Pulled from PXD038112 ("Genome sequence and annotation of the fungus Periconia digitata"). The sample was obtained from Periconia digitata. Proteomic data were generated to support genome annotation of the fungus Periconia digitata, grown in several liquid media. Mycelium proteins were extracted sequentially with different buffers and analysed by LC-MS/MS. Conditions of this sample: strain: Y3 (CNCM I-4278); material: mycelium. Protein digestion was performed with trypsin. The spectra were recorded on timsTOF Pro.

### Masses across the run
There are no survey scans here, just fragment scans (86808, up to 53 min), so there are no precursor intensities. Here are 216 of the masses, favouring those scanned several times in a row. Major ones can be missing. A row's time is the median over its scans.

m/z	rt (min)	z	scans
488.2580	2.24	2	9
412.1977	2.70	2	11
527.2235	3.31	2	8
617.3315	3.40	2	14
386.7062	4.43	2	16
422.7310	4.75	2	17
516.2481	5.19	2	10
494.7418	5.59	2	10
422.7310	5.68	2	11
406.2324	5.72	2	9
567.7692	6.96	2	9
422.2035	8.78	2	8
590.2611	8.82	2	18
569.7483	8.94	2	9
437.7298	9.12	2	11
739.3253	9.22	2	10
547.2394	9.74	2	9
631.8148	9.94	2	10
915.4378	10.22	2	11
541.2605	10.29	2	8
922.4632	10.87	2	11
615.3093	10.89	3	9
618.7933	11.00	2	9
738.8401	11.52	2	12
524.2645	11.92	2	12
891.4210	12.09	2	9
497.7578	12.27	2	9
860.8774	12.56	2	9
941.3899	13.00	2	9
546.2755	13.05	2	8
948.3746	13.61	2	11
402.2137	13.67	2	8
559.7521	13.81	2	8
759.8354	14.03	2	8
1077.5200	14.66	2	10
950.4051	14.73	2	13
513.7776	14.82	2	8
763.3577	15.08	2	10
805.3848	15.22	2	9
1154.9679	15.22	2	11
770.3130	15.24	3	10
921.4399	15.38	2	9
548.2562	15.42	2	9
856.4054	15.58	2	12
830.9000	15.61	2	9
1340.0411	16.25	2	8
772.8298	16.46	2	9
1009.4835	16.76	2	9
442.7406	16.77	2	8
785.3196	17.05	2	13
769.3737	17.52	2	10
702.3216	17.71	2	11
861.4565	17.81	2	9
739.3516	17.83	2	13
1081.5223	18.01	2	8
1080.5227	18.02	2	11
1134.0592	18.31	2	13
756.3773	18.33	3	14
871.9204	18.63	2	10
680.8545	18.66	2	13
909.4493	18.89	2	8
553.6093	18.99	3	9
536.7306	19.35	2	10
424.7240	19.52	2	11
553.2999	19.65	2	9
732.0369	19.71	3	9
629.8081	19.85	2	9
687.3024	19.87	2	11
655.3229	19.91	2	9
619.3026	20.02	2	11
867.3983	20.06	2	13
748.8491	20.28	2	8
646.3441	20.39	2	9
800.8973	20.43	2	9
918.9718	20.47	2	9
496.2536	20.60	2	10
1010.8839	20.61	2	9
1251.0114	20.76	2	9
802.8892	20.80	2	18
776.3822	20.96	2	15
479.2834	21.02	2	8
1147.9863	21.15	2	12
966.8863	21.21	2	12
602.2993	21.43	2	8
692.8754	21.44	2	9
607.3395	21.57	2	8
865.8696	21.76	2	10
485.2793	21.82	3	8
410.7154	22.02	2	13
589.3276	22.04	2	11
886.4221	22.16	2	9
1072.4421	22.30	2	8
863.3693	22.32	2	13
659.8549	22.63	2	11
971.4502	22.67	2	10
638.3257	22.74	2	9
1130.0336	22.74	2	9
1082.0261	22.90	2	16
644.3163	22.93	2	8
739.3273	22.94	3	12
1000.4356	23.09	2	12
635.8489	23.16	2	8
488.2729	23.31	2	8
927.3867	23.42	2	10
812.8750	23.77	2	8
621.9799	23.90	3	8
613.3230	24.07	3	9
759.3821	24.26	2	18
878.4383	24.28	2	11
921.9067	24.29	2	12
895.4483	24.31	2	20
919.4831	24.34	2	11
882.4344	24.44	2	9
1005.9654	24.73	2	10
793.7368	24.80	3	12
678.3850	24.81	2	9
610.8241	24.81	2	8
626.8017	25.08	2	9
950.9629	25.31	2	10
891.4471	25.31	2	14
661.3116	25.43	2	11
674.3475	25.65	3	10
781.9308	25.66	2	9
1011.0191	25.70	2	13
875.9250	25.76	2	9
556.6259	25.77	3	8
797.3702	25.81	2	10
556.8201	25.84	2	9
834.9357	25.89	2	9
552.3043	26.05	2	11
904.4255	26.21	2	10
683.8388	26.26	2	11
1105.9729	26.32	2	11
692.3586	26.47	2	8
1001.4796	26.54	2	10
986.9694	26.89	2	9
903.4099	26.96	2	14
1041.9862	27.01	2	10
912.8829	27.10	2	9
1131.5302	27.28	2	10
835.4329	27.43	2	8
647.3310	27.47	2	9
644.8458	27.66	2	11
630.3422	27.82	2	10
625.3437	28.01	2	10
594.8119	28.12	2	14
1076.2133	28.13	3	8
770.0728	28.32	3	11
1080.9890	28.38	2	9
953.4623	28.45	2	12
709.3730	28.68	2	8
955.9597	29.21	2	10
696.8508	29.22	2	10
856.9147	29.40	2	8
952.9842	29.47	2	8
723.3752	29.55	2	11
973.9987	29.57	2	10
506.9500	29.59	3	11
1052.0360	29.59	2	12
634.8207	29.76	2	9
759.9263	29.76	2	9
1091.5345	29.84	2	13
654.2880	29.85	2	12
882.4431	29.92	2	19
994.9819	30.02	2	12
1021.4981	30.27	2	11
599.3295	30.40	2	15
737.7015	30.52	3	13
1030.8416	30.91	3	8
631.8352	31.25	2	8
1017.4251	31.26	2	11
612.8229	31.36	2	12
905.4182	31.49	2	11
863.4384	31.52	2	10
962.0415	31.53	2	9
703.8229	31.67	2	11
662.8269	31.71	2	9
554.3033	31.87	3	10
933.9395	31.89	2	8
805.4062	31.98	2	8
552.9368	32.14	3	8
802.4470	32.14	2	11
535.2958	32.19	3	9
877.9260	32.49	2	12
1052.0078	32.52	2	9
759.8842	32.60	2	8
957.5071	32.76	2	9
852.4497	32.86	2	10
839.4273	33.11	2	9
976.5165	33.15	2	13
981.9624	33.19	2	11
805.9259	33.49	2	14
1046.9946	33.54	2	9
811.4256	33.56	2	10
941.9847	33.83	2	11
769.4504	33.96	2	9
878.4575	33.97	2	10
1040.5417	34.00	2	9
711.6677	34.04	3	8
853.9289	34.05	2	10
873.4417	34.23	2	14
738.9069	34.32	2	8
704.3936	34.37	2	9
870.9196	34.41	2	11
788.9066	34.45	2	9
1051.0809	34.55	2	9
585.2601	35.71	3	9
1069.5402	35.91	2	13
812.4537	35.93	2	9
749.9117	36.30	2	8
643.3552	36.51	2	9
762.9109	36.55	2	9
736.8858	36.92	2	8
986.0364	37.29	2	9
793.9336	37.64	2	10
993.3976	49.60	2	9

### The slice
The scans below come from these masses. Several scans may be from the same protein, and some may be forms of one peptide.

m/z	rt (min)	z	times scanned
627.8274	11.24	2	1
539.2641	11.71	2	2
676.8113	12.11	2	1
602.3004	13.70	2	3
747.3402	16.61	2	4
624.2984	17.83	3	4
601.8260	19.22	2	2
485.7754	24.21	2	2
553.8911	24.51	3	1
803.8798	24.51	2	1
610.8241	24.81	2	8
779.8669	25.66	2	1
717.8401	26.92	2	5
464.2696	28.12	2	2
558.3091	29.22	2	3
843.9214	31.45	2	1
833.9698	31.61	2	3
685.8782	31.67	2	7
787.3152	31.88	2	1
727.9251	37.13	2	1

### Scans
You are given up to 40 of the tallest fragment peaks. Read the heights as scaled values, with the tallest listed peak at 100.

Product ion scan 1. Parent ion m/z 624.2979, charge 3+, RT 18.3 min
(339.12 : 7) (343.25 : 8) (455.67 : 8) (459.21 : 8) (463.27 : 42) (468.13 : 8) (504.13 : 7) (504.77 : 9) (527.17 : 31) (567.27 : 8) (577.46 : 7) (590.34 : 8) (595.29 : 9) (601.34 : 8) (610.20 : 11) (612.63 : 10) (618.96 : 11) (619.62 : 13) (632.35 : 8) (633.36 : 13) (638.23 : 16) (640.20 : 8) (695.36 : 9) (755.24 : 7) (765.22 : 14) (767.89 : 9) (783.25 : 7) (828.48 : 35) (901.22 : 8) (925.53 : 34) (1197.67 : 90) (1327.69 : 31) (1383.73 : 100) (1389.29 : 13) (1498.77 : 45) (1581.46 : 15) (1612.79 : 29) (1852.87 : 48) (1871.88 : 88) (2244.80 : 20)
Possible peptides:
#1 EENDGEGSKPPVASDVLK: 90%
Ion assignments: y9++ (463.27), b5-H2O (527.17), PPVASD internal (567.27), y12-H2O++ (590.34), y6 (632.35), y8 (828.48), y9 (925.53), y12 (1197.67), y14 (1383.73), y15 (1498.77), y16 (1612.79)

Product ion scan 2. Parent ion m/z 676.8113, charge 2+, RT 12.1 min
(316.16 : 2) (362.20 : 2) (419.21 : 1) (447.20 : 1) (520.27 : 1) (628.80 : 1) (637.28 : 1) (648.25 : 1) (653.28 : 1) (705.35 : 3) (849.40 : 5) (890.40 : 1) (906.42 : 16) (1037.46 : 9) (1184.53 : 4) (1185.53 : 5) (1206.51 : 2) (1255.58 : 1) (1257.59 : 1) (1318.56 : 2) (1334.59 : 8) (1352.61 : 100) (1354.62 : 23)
Possible peptides:
#1 PAFMGGSANTGSQK: 99%
Ion assignments: b3 (316.16), y3 (362.20), a4 (419.21), b4 (447.20), y5 (520.27), y7 (705.35), y9 (849.40), y10 (906.42), y11 (1037.46), y12 (1184.53), y12 M+1 (1185.53), b13 (1206.51), y13 (1255.58), prec (1352.61)

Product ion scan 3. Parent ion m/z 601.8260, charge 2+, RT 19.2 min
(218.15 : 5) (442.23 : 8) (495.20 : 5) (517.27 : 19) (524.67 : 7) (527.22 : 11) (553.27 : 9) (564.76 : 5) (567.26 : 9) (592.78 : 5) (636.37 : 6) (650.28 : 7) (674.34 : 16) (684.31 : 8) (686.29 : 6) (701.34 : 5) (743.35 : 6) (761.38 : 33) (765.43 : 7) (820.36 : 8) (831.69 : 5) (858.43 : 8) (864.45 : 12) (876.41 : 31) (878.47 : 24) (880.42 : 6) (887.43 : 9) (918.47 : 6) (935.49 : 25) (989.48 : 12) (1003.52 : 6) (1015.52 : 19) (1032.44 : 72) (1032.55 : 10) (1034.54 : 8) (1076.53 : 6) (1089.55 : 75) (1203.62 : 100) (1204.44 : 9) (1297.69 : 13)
Possible peptides:
#1 LGPGNQFVTAAK: 99%
Ion assignments: y2 (218.15), y6 (636.37), y8 (878.47), y9-NH3 (918.47), y9 (935.49), y10-NH3 (1015.52), y10 (1032.55), y11 (1089.55)

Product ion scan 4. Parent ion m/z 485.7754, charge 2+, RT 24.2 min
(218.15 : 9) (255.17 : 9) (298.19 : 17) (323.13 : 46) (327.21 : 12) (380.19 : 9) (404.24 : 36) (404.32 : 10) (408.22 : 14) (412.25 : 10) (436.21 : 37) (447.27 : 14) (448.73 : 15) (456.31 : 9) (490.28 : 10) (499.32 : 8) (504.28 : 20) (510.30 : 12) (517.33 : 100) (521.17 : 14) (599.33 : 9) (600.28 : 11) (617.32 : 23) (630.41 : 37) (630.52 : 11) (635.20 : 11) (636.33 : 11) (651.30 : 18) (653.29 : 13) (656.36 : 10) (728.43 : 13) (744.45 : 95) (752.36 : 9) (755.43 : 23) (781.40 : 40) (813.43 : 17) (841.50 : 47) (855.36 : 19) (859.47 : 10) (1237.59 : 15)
Possible peptides:
#1 EPNLLSVAK: 99%
Ion assignments: y2 (218.15), b3-H2O (323.13), y4 (404.24), y8-H2O++ (412.25), b4-H2O (436.21), y5 (517.33), y6 (630.41), b6-H2O (636.33), y7 (744.45), y8 (841.50)

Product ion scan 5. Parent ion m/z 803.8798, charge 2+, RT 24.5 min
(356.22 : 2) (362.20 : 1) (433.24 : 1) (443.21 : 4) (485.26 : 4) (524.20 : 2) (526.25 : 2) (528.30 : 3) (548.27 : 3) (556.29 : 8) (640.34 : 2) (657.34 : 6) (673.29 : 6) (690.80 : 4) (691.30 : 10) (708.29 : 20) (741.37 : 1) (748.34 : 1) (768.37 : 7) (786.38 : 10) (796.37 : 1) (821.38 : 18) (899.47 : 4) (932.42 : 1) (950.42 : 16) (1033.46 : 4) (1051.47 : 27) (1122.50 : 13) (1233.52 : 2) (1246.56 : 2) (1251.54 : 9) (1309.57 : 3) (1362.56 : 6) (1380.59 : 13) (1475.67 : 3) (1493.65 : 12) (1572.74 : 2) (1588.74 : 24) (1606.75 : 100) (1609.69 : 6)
Possible peptides:
#1 ILEEATELC[+57.0215]DANTK: 99%
Ion assignments: b3 (356.22), y4 (433.24), LEEA internal (443.21), b4 (485.26), a5 (528.30), y5 (548.27), b5 (556.29), b6 (657.34), y12++ (690.80), y6 (708.29), b7-H2O (768.37), b7 (786.38), y7 (821.38), b8 (899.47), y8-H2O (932.42), y8 (950.42), y9-H2O (1033.46), y9 (1051.47), y10 (1122.50), y11 (1251.54), y12 (1380.59), y13-H2O (1475.67), prec (1606.75)

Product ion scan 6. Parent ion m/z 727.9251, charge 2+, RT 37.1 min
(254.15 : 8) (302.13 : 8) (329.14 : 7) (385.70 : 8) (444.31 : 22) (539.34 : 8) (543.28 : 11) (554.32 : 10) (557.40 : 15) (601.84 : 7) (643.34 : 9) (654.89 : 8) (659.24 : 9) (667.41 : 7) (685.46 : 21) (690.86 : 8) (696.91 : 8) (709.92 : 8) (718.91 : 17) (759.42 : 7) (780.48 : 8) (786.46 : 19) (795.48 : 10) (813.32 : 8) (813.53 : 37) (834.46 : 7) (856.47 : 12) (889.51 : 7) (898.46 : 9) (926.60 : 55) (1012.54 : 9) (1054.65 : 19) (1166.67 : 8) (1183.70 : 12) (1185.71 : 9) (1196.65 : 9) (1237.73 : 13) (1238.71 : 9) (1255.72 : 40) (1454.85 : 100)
Possible peptides:
#1 VTAEQLQQLLALK: 99%
Ion assignments: b3-H2O (254.15), TAE internal (302.13), AEQ internal (329.14), y4 (444.31), y5 (557.40), y6 (685.46), prec-H2O++ (718.91), y7 (813.53), b8 (898.46), y8 (926.60), y9 (1054.65), y10-NH3 (1166.67), y10 (1183.70), y11-NH3 (1237.73), prec (1454.85)

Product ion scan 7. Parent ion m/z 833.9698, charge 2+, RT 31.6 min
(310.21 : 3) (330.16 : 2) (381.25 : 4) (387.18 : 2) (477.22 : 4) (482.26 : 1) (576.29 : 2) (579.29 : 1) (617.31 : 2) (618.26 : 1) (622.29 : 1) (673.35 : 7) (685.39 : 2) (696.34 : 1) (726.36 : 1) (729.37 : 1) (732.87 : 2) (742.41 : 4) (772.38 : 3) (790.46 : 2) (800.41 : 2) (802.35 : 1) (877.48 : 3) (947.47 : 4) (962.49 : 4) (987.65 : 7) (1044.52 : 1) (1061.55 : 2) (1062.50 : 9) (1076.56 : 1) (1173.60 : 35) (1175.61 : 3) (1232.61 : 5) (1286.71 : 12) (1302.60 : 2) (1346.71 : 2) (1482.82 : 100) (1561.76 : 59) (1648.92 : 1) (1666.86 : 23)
Possible peptides:
#1 AIPVLPAQSLTVDSQK: 90%
Ion assignments: b4 (381.25), y4 (477.22), y5 (576.29), y8 (877.48), y10 (1076.56), y11 (1173.60), y12 (1286.71), y14 (1482.82)

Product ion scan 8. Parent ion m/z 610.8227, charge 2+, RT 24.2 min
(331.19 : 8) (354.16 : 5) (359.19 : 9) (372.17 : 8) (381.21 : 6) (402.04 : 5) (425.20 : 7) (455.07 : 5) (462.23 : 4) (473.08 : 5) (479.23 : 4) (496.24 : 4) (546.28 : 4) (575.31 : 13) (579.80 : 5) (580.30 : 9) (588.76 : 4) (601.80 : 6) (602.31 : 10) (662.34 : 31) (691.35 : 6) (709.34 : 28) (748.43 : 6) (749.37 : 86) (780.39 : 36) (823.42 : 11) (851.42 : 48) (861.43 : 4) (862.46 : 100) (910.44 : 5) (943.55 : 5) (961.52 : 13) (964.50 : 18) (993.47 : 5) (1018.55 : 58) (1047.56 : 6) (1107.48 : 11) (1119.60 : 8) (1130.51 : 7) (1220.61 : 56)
Possible peptides: unidentified

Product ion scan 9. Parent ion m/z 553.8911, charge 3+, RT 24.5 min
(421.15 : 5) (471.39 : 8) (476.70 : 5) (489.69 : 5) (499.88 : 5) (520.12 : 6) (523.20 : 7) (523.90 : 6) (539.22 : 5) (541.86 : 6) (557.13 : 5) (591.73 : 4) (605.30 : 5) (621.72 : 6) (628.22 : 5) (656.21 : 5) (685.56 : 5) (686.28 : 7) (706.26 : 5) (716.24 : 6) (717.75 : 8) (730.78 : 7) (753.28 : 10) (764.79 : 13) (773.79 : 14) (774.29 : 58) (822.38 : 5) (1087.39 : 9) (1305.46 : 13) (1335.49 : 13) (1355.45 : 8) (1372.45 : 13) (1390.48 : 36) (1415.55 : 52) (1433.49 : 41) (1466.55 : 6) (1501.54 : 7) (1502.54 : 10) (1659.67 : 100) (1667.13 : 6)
Possible peptides:
#1 ILEEATELC[+57.0215]DANTK plus an iron(III) ion in place of three protons (+52.911 Da), site not determined: 35%
Ion assignments: y13-H2O++ (764.79), y13++ (773.79), y12 (1433.49), prec (1659.67)

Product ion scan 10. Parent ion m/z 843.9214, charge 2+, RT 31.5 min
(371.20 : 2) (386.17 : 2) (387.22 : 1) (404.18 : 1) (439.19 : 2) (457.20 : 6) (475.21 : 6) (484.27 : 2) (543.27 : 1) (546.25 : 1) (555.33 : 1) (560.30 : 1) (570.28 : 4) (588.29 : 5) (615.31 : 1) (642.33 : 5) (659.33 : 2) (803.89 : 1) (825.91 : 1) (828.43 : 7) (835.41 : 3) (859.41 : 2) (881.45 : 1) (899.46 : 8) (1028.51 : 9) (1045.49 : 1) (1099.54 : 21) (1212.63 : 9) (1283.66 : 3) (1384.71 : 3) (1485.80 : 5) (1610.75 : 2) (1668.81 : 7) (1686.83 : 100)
Possible peptides: no reliable match

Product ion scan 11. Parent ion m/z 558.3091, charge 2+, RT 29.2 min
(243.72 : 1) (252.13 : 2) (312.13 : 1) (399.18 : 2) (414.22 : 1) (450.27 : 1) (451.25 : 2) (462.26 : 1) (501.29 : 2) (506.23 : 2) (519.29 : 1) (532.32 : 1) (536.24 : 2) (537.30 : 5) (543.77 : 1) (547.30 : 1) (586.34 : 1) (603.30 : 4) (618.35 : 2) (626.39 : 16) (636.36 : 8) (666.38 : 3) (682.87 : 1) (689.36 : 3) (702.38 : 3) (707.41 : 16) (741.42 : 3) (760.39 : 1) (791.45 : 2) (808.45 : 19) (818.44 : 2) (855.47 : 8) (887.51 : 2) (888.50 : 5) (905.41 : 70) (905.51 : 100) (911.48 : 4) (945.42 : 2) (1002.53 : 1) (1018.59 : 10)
Possible peptides:
#1 LFNDPQLLR: 90%
Ion assignments: y5 (626.39), y6 (741.42), y7 (855.47), y8 (1002.53)

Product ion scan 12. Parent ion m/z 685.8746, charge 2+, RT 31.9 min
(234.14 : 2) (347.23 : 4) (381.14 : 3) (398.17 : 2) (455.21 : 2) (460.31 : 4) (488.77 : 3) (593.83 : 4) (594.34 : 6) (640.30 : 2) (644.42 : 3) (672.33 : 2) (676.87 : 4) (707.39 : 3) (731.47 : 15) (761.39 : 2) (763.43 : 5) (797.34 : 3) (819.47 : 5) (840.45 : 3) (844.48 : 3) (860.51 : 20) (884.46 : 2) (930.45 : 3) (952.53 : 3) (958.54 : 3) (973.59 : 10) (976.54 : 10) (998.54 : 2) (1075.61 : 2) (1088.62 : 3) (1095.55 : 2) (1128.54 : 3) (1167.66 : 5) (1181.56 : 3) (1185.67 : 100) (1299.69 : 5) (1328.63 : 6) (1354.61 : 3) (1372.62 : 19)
Possible peptides:
#1 ANPDLESALLISK: 99%
Ion assignments: y2 (234.14), y3 (347.23), b4-NH3 (381.14), b4 (398.17), y4 (460.31), b6 (640.30), y6 (644.42), prec-H2O++ (676.87), y7 (731.47), y8 (860.51), y9 (973.59), y10 (1088.62), y11-H2O (1167.66), y11 (1185.67)

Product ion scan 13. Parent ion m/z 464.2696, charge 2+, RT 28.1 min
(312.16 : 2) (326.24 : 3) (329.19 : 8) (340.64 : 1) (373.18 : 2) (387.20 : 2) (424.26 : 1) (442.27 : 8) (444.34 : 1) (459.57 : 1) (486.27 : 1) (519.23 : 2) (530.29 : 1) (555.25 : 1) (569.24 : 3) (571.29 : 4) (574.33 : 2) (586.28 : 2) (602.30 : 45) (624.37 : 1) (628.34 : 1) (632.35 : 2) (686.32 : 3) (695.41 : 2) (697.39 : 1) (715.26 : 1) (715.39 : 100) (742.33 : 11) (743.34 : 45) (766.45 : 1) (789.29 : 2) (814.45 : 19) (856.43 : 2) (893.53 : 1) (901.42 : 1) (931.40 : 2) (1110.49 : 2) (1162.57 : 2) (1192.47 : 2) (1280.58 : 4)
Possible peptides:
#1 IVLC[+57.0215]LPGR: 99%
Ion assignments: y3-NH3 (312.16), b3 (326.24), y3 (329.19), VLC[+57.0215] internal (373.18), LC[+57.0215]L internal (387.20), y4-H2O (424.26), y4 (442.27), b4 (486.27), y5 (602.30), y6 (715.39), y7 (814.45)

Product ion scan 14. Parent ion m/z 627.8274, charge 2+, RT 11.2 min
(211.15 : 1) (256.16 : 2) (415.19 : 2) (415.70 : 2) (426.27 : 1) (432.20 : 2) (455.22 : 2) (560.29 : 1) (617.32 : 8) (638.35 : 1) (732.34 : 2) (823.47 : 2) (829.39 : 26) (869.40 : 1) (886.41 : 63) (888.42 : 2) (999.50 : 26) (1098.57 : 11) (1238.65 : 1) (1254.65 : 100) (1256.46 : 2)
Possible peptides:
#1 GVVLGPDGKPC[+57.0215]R: 99%
Ion assignments: b5 (426.27), y3 (432.20), y4 (560.29), y5 (617.32), b7 (638.35), y6 (732.34), y7 (829.39), y8 (886.41), y9 (999.50), y10 (1098.57), prec (1254.65)

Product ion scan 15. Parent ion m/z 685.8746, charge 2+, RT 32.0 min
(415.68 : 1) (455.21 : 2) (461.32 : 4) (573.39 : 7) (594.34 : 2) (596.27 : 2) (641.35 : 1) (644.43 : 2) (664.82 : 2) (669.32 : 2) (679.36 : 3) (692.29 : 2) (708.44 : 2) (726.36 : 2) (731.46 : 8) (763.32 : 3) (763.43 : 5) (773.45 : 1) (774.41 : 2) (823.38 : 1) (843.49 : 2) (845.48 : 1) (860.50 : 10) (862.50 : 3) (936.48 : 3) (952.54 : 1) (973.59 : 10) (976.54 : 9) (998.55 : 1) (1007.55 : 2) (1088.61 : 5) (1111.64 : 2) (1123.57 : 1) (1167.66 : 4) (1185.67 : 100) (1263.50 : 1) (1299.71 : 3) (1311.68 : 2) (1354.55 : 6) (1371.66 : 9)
The same precursor as scan 12 and at about the same time. The peaks in common include scan 12's y6, y7, y8, y9, y10 and y11.
Possible peptides:
#1 ANPDLESALLISK: 99%
Ion assignments: y5 (573.39), y12-H2O++ (641.35), y6 (644.43), y7 (731.46), y8-NH3 (843.49), y8 (860.50), y9 (973.59), y10 (1088.61), y11-H2O (1167.66), y11 (1185.67), y12 (1299.71)

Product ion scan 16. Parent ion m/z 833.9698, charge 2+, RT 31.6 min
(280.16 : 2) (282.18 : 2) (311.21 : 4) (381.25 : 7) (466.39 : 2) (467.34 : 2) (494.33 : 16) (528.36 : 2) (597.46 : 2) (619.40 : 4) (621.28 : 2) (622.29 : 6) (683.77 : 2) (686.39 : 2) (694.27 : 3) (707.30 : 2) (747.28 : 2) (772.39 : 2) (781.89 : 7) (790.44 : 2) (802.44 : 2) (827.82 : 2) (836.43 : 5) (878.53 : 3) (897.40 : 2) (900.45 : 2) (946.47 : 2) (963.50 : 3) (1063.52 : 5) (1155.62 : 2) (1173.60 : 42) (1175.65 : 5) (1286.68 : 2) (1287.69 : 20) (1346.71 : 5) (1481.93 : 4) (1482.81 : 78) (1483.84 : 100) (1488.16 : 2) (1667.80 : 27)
The same precursor as scan 7 and at about the same time. The peaks in common include that scan's b4, y11 and y14.
Possible peptides:
#1 AIPVLPAQSLTVDSQK: 90%
Ion assignments: b3 (282.18), b4 (381.25), b5 (494.33), y11 (1173.60), y12 (1286.68), y14 (1482.81)

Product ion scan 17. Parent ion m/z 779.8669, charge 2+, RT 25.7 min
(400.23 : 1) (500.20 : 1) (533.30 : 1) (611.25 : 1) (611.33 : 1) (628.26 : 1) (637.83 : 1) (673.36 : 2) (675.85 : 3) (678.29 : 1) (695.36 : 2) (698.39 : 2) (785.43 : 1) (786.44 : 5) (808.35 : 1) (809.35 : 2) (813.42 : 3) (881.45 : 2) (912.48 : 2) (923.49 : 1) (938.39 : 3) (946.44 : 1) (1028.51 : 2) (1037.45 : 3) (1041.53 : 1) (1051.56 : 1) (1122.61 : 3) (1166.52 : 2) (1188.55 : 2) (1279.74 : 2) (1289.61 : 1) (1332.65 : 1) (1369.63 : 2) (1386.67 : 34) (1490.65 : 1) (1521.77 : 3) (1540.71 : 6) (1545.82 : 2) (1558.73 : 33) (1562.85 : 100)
Possible peptides:
#1 ATPTC[+57.0215]FGQYTGLSR: 85%
Ion assignments: y5 (533.30), b6 (678.29), y8 (881.45), y9 (1028.51), y10 (1188.55), y11 (1289.61), y12-NH3 (1369.63), y12 (1386.67), prec (1558.73)

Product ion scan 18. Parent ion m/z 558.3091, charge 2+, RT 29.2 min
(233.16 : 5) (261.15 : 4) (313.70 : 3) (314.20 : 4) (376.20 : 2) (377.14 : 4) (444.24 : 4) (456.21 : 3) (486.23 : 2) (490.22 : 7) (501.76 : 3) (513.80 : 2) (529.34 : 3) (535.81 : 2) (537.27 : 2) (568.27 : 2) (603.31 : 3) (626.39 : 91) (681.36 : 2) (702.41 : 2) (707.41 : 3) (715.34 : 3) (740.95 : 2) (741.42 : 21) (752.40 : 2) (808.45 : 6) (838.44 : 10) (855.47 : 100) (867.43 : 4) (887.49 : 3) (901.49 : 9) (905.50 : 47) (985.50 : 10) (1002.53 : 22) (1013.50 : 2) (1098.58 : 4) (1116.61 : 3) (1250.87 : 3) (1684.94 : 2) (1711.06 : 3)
The same precursor as scan 11 and at about the same time. The peaks in common include that scan's y5, y6, y7 and y8.
Possible peptides:
#1 LFNDPQLLR: 99%
Ion assignments: a2 (233.16), b2 (261.15), y5++ (313.70), b4 (490.22), y8++ (501.76), y4 (529.34), y5 (626.39), b6 (715.34), y6 (741.42), y7-NH3 (838.44), y7 (855.47), y8-NH3 (985.50), y8 (1002.53)

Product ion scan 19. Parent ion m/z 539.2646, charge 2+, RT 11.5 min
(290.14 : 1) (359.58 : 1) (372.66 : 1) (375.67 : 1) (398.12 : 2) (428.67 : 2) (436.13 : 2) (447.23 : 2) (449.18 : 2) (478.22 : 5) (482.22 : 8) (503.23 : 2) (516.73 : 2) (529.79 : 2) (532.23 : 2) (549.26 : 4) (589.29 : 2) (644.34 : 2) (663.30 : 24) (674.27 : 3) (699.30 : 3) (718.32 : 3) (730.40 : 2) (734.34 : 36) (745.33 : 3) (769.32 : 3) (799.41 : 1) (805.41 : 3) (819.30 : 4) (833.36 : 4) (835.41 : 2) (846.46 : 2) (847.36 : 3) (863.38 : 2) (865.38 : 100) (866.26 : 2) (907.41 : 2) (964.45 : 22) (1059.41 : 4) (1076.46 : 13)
Possible peptides:
#1 IVMANATSDR: 99%
Ion assignments: y2 (290.14), y4 (478.22), y5-NH3 (532.23), y5 (549.26), y6 (663.30), y7 (734.34), y8-H2O (847.36), y8 (865.38), y9 (964.45)

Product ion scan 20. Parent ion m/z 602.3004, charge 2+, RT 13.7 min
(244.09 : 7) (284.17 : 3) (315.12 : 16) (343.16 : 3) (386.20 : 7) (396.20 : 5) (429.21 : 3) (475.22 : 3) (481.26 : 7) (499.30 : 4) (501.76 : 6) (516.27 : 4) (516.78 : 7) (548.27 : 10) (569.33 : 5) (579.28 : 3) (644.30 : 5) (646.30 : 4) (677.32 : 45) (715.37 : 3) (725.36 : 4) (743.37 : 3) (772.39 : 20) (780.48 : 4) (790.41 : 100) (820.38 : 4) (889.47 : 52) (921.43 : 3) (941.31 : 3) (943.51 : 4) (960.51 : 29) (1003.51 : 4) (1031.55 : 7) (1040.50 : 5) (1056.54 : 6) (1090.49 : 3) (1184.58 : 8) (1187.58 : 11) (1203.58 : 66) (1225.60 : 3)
Possible peptides:
#1 GDAAVLEYTHK: 99%
Ion assignments: b3 (244.09), y2 (284.17), b4 (315.12), y9++ (516.27), y4 (548.27), y5 (677.32), y6-H2O (772.39), y6 (790.41), y7 (889.47), y8 (960.51), y9 (1031.55), prec (1203.58)

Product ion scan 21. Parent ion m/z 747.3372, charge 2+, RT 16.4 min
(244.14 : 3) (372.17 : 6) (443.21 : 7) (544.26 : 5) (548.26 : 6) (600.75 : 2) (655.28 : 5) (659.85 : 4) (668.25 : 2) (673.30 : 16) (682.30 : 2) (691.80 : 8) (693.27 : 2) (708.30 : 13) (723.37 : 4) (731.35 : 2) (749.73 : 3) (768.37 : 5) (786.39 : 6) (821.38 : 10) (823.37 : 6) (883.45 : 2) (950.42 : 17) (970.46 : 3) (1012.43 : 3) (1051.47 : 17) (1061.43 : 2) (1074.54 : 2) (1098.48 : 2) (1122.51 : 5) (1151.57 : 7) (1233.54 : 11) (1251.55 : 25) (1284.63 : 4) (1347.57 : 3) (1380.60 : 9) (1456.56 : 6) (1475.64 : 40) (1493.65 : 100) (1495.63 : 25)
Relative to scan 5, this peptide measures about 113.09 Da lighter. Recurring here: that scan's y5, y6, y7, y8, y9, y10, y11 and y12. Moved by the same mass: scan 5's b5 to 443.21 (b4 here), b6 to 544.26 (b5 here), b7 to 673.30 (b6 here), b8 to 786.39 (b7 here).
Possible peptides:
#1 LEEATELC[+57.0215]DANTK: 99%
Ion assignments: b4 (443.21), b5 (544.26), y5 (548.26), b6 (673.30), y12-NH3++ (682.30), y6 (708.30), b7-H2O (768.37), b7 (786.39), y7 (821.38), y8 (950.42), y9 (1051.47), b9 (1061.43), y10 (1122.51), y11-H2O (1233.54), y11 (1251.55), b12 (1347.57), y12 (1380.60)

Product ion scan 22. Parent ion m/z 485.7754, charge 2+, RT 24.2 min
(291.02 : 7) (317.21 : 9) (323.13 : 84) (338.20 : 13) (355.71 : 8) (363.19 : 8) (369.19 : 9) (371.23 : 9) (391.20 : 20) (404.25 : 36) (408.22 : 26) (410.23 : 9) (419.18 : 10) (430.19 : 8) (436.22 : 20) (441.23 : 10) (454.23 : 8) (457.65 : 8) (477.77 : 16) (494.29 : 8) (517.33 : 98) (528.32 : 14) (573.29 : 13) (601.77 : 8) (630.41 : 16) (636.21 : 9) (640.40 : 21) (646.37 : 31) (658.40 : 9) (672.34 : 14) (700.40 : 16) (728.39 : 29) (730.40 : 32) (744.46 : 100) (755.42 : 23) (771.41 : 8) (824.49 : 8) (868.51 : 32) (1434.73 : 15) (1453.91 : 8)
The same precursor as scan 4 and at about the same time. Shared peaks include that scan's y4, y5, y6 and y7.
Possible peptides:
#1 EPNLLSVAK: 99%
Ion assignments: b3-H2O (323.13), LSVA internal (371.23), y4 (404.25), b4-H2O (436.22), b4 (454.23), y5 (517.33), y6 (630.41), y7 (744.46), y8-NH3 (824.49)

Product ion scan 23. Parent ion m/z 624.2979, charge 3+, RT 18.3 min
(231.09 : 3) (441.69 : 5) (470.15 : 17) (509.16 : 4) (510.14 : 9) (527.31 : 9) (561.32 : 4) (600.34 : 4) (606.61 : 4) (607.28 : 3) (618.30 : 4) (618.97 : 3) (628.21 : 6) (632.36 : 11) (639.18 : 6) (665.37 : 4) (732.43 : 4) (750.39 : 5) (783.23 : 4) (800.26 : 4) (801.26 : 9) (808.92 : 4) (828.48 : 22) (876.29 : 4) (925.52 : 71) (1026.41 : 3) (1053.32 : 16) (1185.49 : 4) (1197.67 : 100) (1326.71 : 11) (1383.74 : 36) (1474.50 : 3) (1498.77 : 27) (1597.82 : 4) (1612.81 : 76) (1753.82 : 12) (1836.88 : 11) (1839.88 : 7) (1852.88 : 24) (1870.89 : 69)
The same precursor as scan 1 and at about the same time. Shared peaks include that scan's y6, y8, y9, y12, y14, y15 and y16.
Possible peptides:
#1 EENDGEGSKPPVASDVLK: 99%
Ion assignments: b4-H2O (470.15), y5 (561.32), prec-H2O+++ (618.30), y6 (632.36), b8-H2O (800.26), b8-NH3 (801.26), y8 (828.48), y9 (925.52), b10-NH3 (1026.41), y12 (1197.67), y13 (1326.71), y14 (1383.74), y15 (1498.77), y16 (1612.81), prec (1870.89)

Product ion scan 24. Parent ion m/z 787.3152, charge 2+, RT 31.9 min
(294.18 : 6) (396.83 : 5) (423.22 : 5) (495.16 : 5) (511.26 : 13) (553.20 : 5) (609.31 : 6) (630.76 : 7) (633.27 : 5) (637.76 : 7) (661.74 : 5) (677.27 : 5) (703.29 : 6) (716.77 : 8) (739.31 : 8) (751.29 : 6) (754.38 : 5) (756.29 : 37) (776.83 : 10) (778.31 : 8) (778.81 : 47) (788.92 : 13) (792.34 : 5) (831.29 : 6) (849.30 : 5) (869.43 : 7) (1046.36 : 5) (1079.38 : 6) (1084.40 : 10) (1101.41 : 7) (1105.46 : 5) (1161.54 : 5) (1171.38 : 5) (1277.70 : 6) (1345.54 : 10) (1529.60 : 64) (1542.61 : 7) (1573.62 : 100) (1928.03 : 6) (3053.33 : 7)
Possible peptides: none found

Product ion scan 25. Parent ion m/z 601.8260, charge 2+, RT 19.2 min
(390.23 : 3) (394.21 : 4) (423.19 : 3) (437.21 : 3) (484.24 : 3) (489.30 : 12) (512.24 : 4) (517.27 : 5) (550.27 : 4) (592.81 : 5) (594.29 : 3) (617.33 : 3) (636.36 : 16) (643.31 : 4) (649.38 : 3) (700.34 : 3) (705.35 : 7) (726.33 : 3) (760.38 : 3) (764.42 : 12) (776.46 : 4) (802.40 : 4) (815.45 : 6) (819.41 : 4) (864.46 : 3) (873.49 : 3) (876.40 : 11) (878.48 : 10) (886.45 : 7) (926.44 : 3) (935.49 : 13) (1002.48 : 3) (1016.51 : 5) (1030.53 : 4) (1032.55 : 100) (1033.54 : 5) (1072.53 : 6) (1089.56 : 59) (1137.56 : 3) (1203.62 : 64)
The same precursor as scan 3 and at about the same time. The peaks in common include that scan's y6, y8, y9, y10 and y11.
Possible peptides:
#1 LGPGNQFVTAAK: 99%
Ion assignments: y4 (390.23), y5 (489.30), b6-NH3 (550.27), prec-H2O++ (592.81), y6 (636.36), y7 (764.42), y8 (878.48), y9 (935.49), y10 (1032.55), y11-NH3 (1072.53), y11 (1089.56)

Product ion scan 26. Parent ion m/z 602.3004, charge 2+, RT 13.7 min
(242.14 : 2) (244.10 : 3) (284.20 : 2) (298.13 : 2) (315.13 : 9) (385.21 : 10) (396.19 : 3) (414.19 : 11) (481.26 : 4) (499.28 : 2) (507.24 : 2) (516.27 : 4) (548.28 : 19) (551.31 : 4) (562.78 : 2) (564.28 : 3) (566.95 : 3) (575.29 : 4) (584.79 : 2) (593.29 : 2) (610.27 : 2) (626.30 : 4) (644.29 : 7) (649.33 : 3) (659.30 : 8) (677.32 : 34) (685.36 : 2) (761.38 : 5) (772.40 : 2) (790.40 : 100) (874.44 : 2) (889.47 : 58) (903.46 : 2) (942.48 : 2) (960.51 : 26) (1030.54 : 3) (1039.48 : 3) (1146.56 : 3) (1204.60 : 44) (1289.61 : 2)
The same precursor as scan 20 and at about the same time. The peaks in common include that scan's b3, b4, y4, y5, y6, y7, y8 and y9++.
Possible peptides:
#1 GDAAVLEYTHK: 99%
Ion assignments: b3 (244.10), AVL internal (284.20), b4 (315.13), y3 (385.21), b5-H2O (396.19), b5 (414.19), LEYT internal (507.24), y9++ (516.27), y4 (548.28), prec-H2O++ (593.29), y5-H2O (659.30), y5 (677.32), y6-H2O (772.40), y6 (790.40), y7 (889.47), y8-H2O (942.48), y8 (960.51), b10-H2O (1039.48), y10 (1146.56)

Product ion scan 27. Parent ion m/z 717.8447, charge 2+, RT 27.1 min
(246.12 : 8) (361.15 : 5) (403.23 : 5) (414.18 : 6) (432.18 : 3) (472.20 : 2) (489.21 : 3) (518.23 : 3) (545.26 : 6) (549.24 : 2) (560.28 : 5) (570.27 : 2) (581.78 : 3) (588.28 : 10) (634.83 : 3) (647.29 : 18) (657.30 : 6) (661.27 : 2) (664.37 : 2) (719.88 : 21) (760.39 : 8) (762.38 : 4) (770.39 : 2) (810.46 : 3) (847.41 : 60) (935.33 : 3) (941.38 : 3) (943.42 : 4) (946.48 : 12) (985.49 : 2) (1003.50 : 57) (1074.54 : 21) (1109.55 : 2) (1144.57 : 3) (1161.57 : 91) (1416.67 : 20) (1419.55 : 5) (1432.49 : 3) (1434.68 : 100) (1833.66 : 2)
Possible peptides:
#1 C[+57.0215]ISAGVSLEDVER: 99%
Ion assignments: a2 (246.12), b3 (361.15), y3 (403.23), b4-H2O (414.18), b4 (432.18), b5 (489.21), a6 (560.28), b6-H2O (570.27), b6 (588.28), y5 (647.29), b7-H2O (657.30), y6 (760.39), y7 (847.41), y8 (946.48), y9-H2O (985.49), y9 (1003.50), y10 (1074.54), y11 (1161.57), prec (1434.68)

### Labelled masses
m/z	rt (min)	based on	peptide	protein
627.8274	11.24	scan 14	GVVLGPDGKPC[+57.0215]R	Sulfhydryl oxidase (A0A9W4XVV7)
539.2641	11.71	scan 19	IVMANATSDR	Histidine biosynthesis trifunctional protein (A0A9W4XYA3)
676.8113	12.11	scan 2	PAFMGGSANTGSQK	Histidine biosynthesis trifunctional protein (A0A9W4XYA3)
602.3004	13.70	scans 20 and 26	GDAAVLEYTHK	Histidine biosynthesis trifunctional protein (A0A9W4XYA3)
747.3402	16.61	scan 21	LEEATELC[+57.0215]DANTK	Histidine biosynthesis trifunctional protein (A0A9W4XYA3)
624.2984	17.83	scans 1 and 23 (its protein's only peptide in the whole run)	EENDGEGSKPPVASDVLK	Translation initiation factor eIF2B subunit delta (A0A9W4XUJ6) (rests on one peptide)
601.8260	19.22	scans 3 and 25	LGPGNQFVTAAK	Histidine biosynthesis trifunctional protein (A0A9W4XYA3)
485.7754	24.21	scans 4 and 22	EPNLLSVAK	Histidine biosynthesis trifunctional protein (A0A9W4XYA3)
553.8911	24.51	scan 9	ILEEATELC[+57.0215]DANTK and an iron(III) ion in place of three protons (+52.911 Da), position not fixed by the fragments (only a guess)	Histidine biosynthesis trifunctional protein (A0A9W4XYA3), if the peptide is right
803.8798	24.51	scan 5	ILEEATELC[+57.0215]DANTK	Histidine biosynthesis trifunctional protein (A0A9W4XYA3)
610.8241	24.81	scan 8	unassigned	-
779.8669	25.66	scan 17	ATPTC[+57.0215]FGQYTGLSR	Histidine biosynthesis trifunctional protein (A0A9W4XYA3)
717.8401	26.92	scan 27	C[+57.0215]ISAGVSLEDVER	Histidine biosynthesis trifunctional protein (A0A9W4XYA3)
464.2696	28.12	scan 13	IVLC[+57.0215]LPGR	Histidine biosynthesis trifunctional protein (A0A9W4XYA3)
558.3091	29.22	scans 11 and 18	LFNDPQLLR	Histidine biosynthesis trifunctional protein (A0A9W4XYA3)
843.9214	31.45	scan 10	unassigned	-
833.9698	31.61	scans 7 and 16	AIPVLPAQSLTVDSQK	Histidine biosynthesis trifunctional protein (A0A9W4XYA3)
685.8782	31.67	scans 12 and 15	ANPDLESALLISK	Histidine biosynthesis trifunctional protein (A0A9W4XYA3)
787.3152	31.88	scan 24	unassigned	-
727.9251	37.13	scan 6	VTAEQLQQLLALK	Histidine biosynthesis trifunctional protein (A0A9W4XYA3)

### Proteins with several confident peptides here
- Scans 2, 3, 4, 5, 6, 7, 11, 12, 13, 15, 16, 17, 18, 19, 20, 21, 22, 25, 26 and 27: 14 peptides of Histidine biosynthesis trifunctional protein (PDIGIT_LOCUS12493, A0A9W4XYA3). These scans cover residues 83-95, 101-108, 154-166, 169-203, 288-301, 322-330, 333-346, 364-376, 394-407, 476-486 and 641-652 of its 867 residues. Scan 9 may belong here too.